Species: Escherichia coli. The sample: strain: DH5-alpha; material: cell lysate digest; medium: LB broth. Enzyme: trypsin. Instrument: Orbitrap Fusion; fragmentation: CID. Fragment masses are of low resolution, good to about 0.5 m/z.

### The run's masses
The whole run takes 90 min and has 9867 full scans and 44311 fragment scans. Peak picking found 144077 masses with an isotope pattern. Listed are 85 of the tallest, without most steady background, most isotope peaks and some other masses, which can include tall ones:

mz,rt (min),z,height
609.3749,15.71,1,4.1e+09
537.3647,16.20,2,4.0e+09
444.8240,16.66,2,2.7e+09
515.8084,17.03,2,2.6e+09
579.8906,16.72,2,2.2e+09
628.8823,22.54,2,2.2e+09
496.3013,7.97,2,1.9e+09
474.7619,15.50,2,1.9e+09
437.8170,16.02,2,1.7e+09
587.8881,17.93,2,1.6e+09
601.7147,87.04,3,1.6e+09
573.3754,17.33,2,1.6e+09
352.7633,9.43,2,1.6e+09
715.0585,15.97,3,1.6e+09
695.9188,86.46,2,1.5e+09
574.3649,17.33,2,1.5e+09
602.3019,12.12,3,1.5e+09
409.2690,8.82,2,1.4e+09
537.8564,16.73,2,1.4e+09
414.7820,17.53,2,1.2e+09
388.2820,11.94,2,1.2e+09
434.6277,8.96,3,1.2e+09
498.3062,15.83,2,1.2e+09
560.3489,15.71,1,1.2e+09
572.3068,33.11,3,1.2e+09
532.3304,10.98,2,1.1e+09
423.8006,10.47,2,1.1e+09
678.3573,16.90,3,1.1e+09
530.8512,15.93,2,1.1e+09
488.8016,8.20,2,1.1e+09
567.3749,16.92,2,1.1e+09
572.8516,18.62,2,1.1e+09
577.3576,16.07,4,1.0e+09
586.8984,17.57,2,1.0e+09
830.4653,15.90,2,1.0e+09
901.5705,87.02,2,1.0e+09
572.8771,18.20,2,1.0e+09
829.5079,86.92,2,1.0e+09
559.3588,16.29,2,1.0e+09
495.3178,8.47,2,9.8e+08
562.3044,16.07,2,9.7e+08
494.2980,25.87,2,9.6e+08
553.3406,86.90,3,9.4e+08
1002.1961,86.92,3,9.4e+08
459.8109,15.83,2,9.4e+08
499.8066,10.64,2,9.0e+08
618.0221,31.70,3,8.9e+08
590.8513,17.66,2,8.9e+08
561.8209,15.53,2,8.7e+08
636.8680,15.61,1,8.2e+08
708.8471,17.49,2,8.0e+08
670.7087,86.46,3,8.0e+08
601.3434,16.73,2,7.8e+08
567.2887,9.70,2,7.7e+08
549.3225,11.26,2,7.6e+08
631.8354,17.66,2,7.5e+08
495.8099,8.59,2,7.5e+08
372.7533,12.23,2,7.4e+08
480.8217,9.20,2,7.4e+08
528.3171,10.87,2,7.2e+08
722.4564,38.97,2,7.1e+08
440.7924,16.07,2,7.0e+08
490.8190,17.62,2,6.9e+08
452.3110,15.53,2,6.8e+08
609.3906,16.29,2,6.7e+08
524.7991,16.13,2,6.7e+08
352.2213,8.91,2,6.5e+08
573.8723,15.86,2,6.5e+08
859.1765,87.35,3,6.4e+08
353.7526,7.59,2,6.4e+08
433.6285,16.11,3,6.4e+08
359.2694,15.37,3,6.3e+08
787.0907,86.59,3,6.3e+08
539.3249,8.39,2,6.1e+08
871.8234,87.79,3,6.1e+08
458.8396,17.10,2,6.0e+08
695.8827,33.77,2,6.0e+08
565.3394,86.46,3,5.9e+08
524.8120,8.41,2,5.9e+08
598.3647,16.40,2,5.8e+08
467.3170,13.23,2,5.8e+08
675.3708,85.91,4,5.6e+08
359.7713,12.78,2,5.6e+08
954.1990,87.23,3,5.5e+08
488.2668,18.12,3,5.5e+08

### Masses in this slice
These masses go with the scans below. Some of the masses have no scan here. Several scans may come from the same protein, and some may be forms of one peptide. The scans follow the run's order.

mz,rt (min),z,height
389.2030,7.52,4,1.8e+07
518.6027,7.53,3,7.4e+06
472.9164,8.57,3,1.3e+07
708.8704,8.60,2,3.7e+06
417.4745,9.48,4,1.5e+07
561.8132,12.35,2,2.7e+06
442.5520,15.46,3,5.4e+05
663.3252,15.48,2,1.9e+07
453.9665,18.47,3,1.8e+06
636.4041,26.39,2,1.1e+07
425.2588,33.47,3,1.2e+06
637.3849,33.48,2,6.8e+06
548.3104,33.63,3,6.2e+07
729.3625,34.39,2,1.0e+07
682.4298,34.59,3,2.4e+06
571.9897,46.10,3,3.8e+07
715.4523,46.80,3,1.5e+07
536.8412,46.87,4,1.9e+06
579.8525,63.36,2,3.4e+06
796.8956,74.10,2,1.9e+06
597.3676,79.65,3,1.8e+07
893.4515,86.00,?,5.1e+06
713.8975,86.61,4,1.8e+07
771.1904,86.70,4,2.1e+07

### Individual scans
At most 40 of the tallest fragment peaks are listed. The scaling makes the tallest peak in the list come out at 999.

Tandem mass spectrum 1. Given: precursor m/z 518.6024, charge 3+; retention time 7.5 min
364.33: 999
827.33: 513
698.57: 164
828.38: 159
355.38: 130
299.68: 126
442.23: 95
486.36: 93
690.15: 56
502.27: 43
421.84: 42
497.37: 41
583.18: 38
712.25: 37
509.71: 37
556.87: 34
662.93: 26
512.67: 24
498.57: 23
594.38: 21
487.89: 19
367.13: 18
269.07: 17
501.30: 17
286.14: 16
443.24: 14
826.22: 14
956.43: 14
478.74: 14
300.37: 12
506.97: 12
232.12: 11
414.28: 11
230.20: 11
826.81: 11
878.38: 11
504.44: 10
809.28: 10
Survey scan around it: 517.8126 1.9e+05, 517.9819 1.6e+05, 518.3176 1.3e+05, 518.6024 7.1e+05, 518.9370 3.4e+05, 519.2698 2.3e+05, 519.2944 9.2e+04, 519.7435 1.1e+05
Best match: (+229.16)-HSEEDERPIGR (almost certain)
Marked peaks: 299.68 -> y5++, 355.38 -> y6-H2O++, 364.33 -> y6++, 421.84 -> y7++, 442.23 -> y4, 443.24 -> y4 isotope, 486.36 -> y8++, 512.67 -> prec-H2O+++, 556.87 -> b7++, 583.18 -> b3, 594.38 -> y10++, 690.15 -> b10++, 712.25 -> b4, 827.33 -> b5, 828.38 -> b5 isotope

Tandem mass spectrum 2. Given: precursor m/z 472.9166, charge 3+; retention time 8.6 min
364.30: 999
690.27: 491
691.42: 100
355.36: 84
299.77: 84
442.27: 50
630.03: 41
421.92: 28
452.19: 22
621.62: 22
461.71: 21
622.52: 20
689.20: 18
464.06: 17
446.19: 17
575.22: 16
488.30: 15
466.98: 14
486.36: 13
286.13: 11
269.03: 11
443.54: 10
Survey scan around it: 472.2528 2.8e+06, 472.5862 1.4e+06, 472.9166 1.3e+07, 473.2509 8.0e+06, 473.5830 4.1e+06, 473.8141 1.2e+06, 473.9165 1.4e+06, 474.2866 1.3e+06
Against scan 1, the neutral mass is about 137.06 Da lighter. The peaks in common include scan 1's y4, y5++, y6++ and y7++. Moved by the same mass, divided by the ion's charge: scan 1's b5 to 690.27 (b4 here), b10++ to 621.62 (b9++ here).
Best match: (+229.16)-SEEDERPIGR (almost certain)
Marked peaks: 299.77 -> y5++, 355.36 -> y6-H2O++, 364.30 -> y6++, 421.92 -> y7++, 442.27 -> y4, 621.62 -> b9++, 690.27 -> b4, 691.42 -> b4 isotope

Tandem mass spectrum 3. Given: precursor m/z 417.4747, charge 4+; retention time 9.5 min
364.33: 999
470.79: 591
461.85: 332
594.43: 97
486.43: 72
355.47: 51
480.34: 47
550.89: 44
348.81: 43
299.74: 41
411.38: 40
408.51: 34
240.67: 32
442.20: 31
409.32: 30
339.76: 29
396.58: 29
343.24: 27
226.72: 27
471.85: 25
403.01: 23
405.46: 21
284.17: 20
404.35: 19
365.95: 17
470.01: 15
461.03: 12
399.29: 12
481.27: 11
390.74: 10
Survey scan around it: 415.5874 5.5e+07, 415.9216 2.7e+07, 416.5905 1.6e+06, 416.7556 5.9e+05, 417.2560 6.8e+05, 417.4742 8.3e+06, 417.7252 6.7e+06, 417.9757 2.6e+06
Relative to scan 1, this peptide measures about 113.08 Da heavier. The peaks in common include scan 1's y6++, y8++ and y10++.
Best match: (+229.16)-IHSEEDERPIGR (almost certain)
Marked peaks: 343.24 -> b1, 364.33 -> y6++, 461.85 -> b6-H2O++, 470.79 -> b6++, 480.34 -> b2, 481.27 -> b2 isotope, 486.43 -> y8++, 550.89 -> y9++, 594.43 -> y10++

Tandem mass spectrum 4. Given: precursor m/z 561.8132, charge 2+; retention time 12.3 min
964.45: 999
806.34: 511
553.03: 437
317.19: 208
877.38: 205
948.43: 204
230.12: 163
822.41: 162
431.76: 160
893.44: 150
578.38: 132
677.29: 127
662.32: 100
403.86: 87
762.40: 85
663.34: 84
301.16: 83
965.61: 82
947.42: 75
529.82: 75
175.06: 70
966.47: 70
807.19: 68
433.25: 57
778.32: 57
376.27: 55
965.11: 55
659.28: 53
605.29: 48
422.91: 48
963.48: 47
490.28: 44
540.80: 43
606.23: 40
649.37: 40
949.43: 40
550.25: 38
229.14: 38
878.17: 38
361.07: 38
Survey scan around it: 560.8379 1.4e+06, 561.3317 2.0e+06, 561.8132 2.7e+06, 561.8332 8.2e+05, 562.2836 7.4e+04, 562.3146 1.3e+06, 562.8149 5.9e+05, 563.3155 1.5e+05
Best match: (+229.16)-AYNVEAAR (almost certain)
Marked peaks: 175.06 -> y1, 229.14 -> y2-NH3, 301.16 -> b1, 317.19 -> y3, 550.25 -> a3, 553.03 -> prec-H2O++, 578.38 -> b3, 649.37 -> a4, 677.29 -> b4, 778.32 -> a5, 806.34 -> b5, 807.19 -> b5 isotope, 822.41 -> y7, 877.38 -> b6, 948.43 -> b7, 949.43 -> b7 isotope

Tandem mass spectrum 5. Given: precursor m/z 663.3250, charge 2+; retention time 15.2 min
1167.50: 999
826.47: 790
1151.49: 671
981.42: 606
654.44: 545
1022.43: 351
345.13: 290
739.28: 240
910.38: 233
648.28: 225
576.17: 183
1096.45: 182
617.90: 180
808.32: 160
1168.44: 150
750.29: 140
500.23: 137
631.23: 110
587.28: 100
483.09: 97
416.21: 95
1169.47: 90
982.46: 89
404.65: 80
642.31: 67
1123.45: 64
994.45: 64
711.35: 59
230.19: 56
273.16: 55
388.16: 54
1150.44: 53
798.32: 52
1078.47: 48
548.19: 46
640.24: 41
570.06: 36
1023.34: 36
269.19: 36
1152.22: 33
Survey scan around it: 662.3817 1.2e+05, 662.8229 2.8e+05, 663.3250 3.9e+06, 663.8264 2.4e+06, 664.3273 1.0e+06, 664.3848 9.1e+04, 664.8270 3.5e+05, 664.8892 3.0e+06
Best match: (+229.16)-DAC(+57.02)YSPVER (almost certain)
Marked peaks: 345.13 -> b1, 388.16 -> a2, 416.21 -> b2, 500.23 -> y4, 548.19 -> a3, 576.17 -> b3, 587.28 -> y5, 654.44 -> prec-H2O++, 711.35 -> a4, 739.28 -> b4, 750.29 -> y6, 798.32 -> a5, 808.32 -> b5-H2O, 826.47 -> b5, 910.38 -> y7, 981.42 -> y8, 982.46 -> y8 isotope, 994.45 -> a7, 1022.43 -> b7, 1023.34 -> b7 isotope, 1123.45 -> a8, 1151.49 -> b8

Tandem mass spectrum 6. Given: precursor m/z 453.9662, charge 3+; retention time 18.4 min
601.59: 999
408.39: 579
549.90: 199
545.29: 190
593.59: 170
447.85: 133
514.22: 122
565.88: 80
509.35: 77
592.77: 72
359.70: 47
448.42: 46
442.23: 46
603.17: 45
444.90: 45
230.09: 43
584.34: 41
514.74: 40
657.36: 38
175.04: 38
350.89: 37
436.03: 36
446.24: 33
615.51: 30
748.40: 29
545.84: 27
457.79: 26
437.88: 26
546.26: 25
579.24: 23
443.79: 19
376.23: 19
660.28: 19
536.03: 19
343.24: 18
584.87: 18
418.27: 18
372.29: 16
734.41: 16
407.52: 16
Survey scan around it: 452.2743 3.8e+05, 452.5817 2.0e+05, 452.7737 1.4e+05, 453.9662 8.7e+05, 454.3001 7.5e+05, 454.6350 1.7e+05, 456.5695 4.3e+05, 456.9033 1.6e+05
Best match: (+229.16)-IK(+229.16)DVLASR (almost certain)
Marked peaks: 175.04 -> y1, 350.89 -> b2++, 408.39 -> b3++, 446.24 -> y4, 447.85 -> prec-H2O+++, 457.79 -> b4++, 509.35 -> y7++, 514.22 -> b5++, 545.29 -> y5, 549.90 -> b6++, 593.59 -> b7++

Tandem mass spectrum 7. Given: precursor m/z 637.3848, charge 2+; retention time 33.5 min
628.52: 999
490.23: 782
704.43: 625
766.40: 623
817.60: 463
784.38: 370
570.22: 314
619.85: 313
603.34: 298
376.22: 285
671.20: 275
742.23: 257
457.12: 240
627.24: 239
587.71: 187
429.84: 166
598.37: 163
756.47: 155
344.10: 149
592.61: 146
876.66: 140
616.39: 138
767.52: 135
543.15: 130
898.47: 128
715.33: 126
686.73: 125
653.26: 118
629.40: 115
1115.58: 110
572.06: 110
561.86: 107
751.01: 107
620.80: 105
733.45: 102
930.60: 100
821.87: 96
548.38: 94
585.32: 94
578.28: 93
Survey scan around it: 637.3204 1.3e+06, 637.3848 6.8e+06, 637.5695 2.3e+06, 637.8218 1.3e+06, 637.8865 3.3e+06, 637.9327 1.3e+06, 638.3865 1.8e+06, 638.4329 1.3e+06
Best match: DEVILTLNK(+229.16) (almost certain)
Marked peaks: 344.10 -> b3, 376.22 -> y1, 457.12 -> b4, 490.23 -> y2, 570.22 -> b5, 585.32 -> y3-H2O, 603.34 -> y3, 628.52 -> prec-H2O++, 653.26 -> b6-H2O, 671.20 -> b6, 704.43 -> y4, 766.40 -> b7-H2O, 767.52 -> b7-H2O isotope, 784.38 -> b7, 817.60 -> y5, 898.47 -> b8, 930.60 -> y6

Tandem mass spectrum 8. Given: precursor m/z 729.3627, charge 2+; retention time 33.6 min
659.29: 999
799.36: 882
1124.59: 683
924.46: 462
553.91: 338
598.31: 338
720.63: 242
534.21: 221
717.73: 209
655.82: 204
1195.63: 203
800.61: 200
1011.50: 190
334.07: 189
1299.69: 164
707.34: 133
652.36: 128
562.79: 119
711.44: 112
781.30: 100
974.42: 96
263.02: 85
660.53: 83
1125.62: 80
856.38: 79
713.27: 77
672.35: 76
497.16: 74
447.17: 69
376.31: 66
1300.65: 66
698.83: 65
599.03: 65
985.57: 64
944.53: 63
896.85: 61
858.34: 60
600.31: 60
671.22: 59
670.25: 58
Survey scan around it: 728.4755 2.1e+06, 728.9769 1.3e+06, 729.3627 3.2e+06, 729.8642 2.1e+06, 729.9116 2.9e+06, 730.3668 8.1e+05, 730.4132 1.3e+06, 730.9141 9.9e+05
Best match: (+229.16)-ENWPPASIADE (almost certain)
Marked peaks: 263.02 -> y2, 334.07 -> y3, 447.17 -> y4, 534.21 -> y5, 659.29 -> b3, 720.63 -> prec-H2O++, 781.30 -> y8-H2O, 799.36 -> y8, 924.46 -> b6, 985.57 -> y9, 1011.50 -> b7, 1124.59 -> b8, 1125.62 -> b8 isotope, 1195.63 -> b9

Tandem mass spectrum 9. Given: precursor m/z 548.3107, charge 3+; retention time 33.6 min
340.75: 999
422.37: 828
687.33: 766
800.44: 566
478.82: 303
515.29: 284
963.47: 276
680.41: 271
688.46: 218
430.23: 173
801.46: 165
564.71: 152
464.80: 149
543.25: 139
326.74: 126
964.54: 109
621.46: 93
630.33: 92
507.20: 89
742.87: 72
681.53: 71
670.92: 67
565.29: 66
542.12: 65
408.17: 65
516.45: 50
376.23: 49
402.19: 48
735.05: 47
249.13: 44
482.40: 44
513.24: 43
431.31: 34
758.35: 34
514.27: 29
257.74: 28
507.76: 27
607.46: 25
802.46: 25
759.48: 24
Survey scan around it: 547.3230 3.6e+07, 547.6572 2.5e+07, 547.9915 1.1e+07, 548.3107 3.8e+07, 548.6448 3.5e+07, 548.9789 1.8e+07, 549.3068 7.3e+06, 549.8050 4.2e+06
Best match: (+229.16)-EAIHYIGDLVQR (almost certain)
Marked peaks: 340.75 -> b4++, 422.37 -> b5++, 430.23 -> b2, 431.31 -> b2 isotope, 478.82 -> b6++, 482.40 -> y8++, 507.20 -> b7++, 515.29 -> y4, 516.45 -> y4 isotope, 543.25 -> b3, 564.71 -> b8++, 607.46 -> y10++, 621.46 -> b9++, 630.33 -> y5, 670.92 -> b10++, 680.41 -> b4, 681.53 -> b4 isotope, 687.33 -> y6, 688.46 -> y6 isotope, 735.05 -> b11++, 800.44 -> y7, 801.46 -> y7 isotope, 963.47 -> y8, 964.54 -> y8 isotope

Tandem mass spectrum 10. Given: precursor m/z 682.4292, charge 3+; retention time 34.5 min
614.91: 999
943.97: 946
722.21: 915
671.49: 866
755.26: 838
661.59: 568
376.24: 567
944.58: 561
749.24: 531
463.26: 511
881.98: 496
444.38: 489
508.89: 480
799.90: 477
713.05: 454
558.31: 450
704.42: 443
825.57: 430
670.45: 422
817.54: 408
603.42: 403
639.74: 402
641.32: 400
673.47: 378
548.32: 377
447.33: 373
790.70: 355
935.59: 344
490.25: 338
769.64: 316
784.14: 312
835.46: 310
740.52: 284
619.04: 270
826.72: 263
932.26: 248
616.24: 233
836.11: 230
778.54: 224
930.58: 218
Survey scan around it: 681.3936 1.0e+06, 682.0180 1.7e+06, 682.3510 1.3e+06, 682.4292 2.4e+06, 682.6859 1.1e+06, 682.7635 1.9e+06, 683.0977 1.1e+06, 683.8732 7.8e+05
Against scan 7, the neutral mass is about 771.51 Da heavier. The peaks in common include scan 7's y1, y2, y3, y4, y5 and y6.
Best match: (+229.16)-QGK(+229.16)DEVILTLNK(+229.16) (almost certain)
Marked peaks: 376.24 -> y1, 444.38 -> b4++, 490.25 -> y2, 508.89 -> b5++, 558.31 -> b6++, 603.42 -> y3, 614.91 -> b7++, 671.49 -> b8++, 704.42 -> y4, 722.21 -> b9++, 778.54 -> b10++, 817.54 -> y5, 835.46 -> b11++, 930.58 -> y6

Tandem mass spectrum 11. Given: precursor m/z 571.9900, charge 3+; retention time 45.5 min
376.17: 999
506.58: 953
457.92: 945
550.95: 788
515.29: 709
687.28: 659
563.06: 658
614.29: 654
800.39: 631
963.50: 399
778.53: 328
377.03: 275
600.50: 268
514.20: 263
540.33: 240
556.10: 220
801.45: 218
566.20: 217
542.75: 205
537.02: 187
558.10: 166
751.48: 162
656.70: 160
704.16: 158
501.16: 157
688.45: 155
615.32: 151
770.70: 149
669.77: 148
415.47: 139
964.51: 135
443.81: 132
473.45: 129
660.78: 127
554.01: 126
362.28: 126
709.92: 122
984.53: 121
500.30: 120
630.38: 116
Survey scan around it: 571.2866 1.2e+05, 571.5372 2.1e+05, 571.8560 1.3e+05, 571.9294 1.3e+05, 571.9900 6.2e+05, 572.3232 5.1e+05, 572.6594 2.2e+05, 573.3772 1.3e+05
Relative to scan 9, this peptide measures about 71.04 Da heavier. The peaks in common include scan 9's y4, y5, y6, y7 and y8. Moved by the same mass, divided by the ion's charge: scan 9's b2 to 501.16 (b3 here), b3 to 614.29 (b4 here), b4 to 751.48 (b5 here), b4++ to 376.17 (b5++ here), b5++ to 457.92 (b6++ here).
Best match: (+229.16)-AEAIHYIGDLVQR (almost certain)
Marked peaks: 376.17 -> b5++, 457.92 -> b6++, 501.16 -> b3, 514.20 -> b7++, 515.29 -> y4, 542.75 -> b8++, 550.95 -> y9++, 566.20 -> prec-H2O+++, 600.50 -> b9++, 614.29 -> b4, 615.32 -> b4 isotope, 630.38 -> y5, 656.70 -> b10++, 687.28 -> y6, 688.45 -> y6 isotope, 751.48 -> b5, 770.70 -> b12++, 800.39 -> y7, 801.45 -> y7 isotope, 963.50 -> y8, 964.51 -> y8 isotope

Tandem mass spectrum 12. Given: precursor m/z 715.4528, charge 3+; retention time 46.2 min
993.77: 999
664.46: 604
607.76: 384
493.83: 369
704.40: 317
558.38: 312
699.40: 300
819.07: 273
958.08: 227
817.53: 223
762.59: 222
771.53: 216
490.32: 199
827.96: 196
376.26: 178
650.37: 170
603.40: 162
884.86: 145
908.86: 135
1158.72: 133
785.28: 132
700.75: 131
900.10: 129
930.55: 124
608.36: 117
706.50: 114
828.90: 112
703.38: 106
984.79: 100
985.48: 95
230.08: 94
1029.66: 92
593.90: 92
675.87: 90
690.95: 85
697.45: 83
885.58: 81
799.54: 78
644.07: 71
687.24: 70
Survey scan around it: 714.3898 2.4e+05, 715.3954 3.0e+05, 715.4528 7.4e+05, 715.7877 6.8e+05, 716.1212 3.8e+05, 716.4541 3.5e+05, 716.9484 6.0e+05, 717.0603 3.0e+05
Compared with scan 10, this peptide measures about 99.07 Da heavier. Recurring here: scan 10's y1, y2, y3, y4, y5 and y6. Moved by the same mass, divided by the ion's charge: scan 10's b4++ to 493.83 (b5++ here), b5++ to 558.38 (b6++ here), b6++ to 607.76 (b7++ here), b7++ to 664.46 (b8++ here), b9++ to 771.53 (b10++ here).
Best match: (+229.16)-VQGK(+229.16)DEVILTLNK(+229.16) (almost certain)
Marked peaks: 376.26 -> y1, 490.32 -> y2, 493.83 -> b5++, 558.38 -> b6++, 603.40 -> y3, 607.76 -> b7++, 664.46 -> b8++, 704.40 -> y4, 762.59 -> b10-H2O++, 771.53 -> b10++, 799.54 -> y5-H2O, 817.53 -> y5, 819.07 -> b11-H2O++, 827.96 -> b11++, 884.86 -> b12++, 908.86 -> y12++, 930.55 -> y6, 1029.66 -> y7, 1158.72 -> y8

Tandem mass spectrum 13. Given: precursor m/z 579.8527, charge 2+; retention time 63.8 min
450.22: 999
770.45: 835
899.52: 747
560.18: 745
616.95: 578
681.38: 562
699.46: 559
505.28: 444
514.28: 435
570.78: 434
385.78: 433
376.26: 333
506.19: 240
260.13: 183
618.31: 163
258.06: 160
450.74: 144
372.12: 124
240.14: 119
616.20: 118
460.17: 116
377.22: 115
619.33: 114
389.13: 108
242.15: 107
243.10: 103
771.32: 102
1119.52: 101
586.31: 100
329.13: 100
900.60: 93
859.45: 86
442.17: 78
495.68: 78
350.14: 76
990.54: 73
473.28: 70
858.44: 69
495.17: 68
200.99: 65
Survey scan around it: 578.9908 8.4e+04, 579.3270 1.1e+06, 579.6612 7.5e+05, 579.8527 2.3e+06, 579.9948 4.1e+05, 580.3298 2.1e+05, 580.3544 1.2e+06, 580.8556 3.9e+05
Best match: (+229.16)-AATILAEQL (almost certain)
Marked peaks: 242.15 -> y2-H2O, 260.13 -> y2, 372.12 -> b2 or y3-NH3, 389.13 -> y3, 442.17 -> y4-H2O, 460.17 -> y4, 473.28 -> b3, 570.78 -> prec-H2O++, 586.31 -> b4, 681.38 -> b5-H2O, 699.46 -> b5, 770.45 -> b6, 771.32 -> b6 isotope, 858.44 -> y8, 899.52 -> b7, 900.60 -> b7 isotope

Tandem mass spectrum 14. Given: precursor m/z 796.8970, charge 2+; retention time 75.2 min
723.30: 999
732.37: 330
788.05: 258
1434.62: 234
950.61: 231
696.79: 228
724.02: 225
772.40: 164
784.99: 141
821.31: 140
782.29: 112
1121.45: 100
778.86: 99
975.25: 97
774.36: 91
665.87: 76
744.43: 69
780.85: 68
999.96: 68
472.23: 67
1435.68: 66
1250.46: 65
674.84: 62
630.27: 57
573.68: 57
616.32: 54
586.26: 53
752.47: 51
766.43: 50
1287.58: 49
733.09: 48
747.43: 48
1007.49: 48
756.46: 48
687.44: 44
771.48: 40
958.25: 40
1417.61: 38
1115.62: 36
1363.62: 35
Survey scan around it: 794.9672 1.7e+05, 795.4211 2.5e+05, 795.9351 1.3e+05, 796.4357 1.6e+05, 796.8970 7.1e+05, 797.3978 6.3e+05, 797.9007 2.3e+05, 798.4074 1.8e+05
Best match: (+229.16)-LENWPPASIADE + a sodium ion in place of a proton (+21.982 Da) (site open) (about even)
Marked peaks: 472.23 -> b2, 586.26 -> b3, 744.43 -> a4, 772.40 -> b4, 788.05 -> prec-H2O++, 821.31 -> y8, 1007.49 -> y9, 1121.45 -> y10, 1250.46 -> y11, 1417.61 -> a11

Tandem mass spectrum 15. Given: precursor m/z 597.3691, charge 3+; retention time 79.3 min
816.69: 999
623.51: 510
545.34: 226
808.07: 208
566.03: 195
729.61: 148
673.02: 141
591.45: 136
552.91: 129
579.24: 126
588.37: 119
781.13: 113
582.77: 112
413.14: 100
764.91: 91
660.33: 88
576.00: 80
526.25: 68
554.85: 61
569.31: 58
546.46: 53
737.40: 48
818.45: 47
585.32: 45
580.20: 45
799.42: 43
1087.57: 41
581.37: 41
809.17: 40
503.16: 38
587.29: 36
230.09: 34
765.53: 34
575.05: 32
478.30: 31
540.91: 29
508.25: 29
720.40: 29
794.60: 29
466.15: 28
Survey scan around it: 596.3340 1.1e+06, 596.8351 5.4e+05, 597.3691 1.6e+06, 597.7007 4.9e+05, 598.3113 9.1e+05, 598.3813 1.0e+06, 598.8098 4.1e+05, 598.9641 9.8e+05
Relative to scan 6, the neutral mass is about 430.21 Da heavier. Recurring here: scan 6's y5. Shifted by that mass, divided by the ion's charge: that scan's b3++ to 623.51 (b7++ here), b4++ to 673.02 (b8++ here), b5++ to 729.61 (b9++ here), b6++ to 764.91 (b10++ here).
Best match: (+229.16)-SLTEIK(+229.16)DVLASR (almost certain)
Marked peaks: 545.34 -> y5, 546.46 -> y5 isotope, 566.03 -> y8++ or b6++, 591.45 -> prec-H2O+++, 623.51 -> b7++, 660.33 -> y6 or b4, 673.02 -> b8++, 720.40 -> b9-H2O++, 729.61 -> b9++, 737.40 -> y11++, 764.91 -> b10++, 799.42 -> b11-H2O++

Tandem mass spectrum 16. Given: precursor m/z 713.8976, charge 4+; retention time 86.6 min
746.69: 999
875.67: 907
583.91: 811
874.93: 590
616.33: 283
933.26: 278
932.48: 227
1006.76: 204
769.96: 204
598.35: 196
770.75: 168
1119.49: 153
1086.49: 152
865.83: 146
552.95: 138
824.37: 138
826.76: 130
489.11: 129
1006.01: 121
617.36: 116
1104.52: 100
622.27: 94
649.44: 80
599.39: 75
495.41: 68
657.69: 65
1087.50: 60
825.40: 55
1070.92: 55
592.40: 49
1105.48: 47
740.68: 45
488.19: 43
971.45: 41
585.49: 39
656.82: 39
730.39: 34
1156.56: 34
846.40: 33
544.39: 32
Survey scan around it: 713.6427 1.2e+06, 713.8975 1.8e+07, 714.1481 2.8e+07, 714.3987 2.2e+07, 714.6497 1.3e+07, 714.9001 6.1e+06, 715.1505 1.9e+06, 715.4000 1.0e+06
Best match: EEK(+229.16)PEFDPILLRPVDDLELTVR (almost certain)
Marked peaks: 488.19 -> y4, 495.41 -> b6++, 552.95 -> b7++, 583.91 -> y15+++, 598.35 -> b3-H2O, 599.39 -> b3-H2O isotope, 616.33 -> b3, 622.27 -> y16+++, 656.82 -> y11++, 730.39 -> y6, 746.69 -> y19+++, 769.96 -> y13++, 824.37 -> b5-H2O, 826.76 -> y14++, 874.93 -> y15++, 932.48 -> y16++, 971.45 -> b6-H2O, 1006.01 -> y17++, 1086.49 -> b7-H2O, 1104.52 -> b7, 1105.48 -> b7 isotope, 1119.49 -> y19++, 1156.56 -> y10

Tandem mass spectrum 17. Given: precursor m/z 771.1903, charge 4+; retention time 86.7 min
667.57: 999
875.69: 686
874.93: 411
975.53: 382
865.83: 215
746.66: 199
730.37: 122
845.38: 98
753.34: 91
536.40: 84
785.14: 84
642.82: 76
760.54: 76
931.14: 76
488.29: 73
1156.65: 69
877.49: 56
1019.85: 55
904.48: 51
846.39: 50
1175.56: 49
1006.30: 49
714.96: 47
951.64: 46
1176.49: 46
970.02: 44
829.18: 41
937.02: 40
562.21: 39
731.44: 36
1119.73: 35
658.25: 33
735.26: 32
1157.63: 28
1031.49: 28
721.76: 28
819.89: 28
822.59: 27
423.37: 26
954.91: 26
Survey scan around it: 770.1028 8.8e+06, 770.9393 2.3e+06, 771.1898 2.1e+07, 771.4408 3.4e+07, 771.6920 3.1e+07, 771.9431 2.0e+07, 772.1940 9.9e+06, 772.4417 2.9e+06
Relative to scan 16, the neutral mass is about 229.17 Da heavier. The peaks in common include scan 16's y6, y10, y15++ and y17++. Moved by the same mass, divided by the ion's charge: that scan's b7++ to 667.57.
Best match: (+229.16)-EEK(+229.16)PEFDPILLRPVDDLELTVR (almost certain)
Marked peaks: 536.40 -> b5++, 667.57 -> b7++, 730.37 -> y6, 731.44 -> y6 isotope, 746.66 -> y19+++ or b15+++, 785.14 -> b16+++, 845.38 -> y7 or b3, 874.93 -> y15++, 1006.30 -> y17++, 1156.65 -> y10, 1157.63 -> y10 isotope

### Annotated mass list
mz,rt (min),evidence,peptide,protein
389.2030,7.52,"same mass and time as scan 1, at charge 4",(+229.16)-HSEEDERPIGR,rpoA
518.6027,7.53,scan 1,(+229.16)-HSEEDERPIGR,rpoA
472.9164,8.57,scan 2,(+229.16)-SEEDERPIGR,rpoA
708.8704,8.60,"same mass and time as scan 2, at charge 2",(+229.16)-SEEDERPIGR,rpoA
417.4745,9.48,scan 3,(+229.16)-IHSEEDERPIGR,rpoA
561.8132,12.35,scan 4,(+229.16)-AYNVEAAR,rpoA
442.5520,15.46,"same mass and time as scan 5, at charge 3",(+229.16)-DAC(+57.02)YSPVER,rpoA
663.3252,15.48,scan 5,(+229.16)-DAC(+57.02)YSPVER,rpoA
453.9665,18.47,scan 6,(+229.16)-IK(+229.16)DVLASR,rpoA
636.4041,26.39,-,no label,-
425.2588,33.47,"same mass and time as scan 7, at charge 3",DEVILTLNK(+229.16),rpoA
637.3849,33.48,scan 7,DEVILTLNK(+229.16),rpoA
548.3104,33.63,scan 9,(+229.16)-EAIHYIGDLVQR,rpoA
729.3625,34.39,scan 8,(+229.16)-ENWPPASIADE,rpoA
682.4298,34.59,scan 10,(+229.16)-QGK(+229.16)DEVILTLNK(+229.16),rpoA
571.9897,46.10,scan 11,(+229.16)-AEAIHYIGDLVQR,rpoA
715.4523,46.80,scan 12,(+229.16)-VQGK(+229.16)DEVILTLNK(+229.16),rpoA
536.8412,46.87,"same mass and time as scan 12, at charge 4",(+229.16)-VQGK(+229.16)DEVILTLNK(+229.16),rpoA
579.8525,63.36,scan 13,(+229.16)-AATILAEQL,rpoA
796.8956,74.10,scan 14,"(+229.16)-LENWPPASIADE and a sodium ion in place of a proton (+21.982 Da), position not fixed by the fragments (only a guess)","rpoA, if the peptide is right"
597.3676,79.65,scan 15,(+229.16)-SLTEIK(+229.16)DVLASR,rpoA
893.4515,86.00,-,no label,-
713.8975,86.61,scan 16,EEK(+229.16)PEFDPILLRPVDDLELTVR,rpoA
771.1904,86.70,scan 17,(+229.16)-EEK(+229.16)PEFDPILLRPVDDLELTVR,rpoA

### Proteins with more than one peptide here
- Scans 1, 2, 3, 4, 5, 6, 7, 8, 9, 10, 11, 12, 13, 15, 16 and 17: 15 peptides of DNA-directed RNA polymerase subunit alpha (rpoA, P0A7Z6). These scans cover residues 92-104, 159-170, 174-182, 184-191, 220-228, 244-265, 272-284, 299-310 and 319-329 of its 329 residues. Scan 14 may belong here too.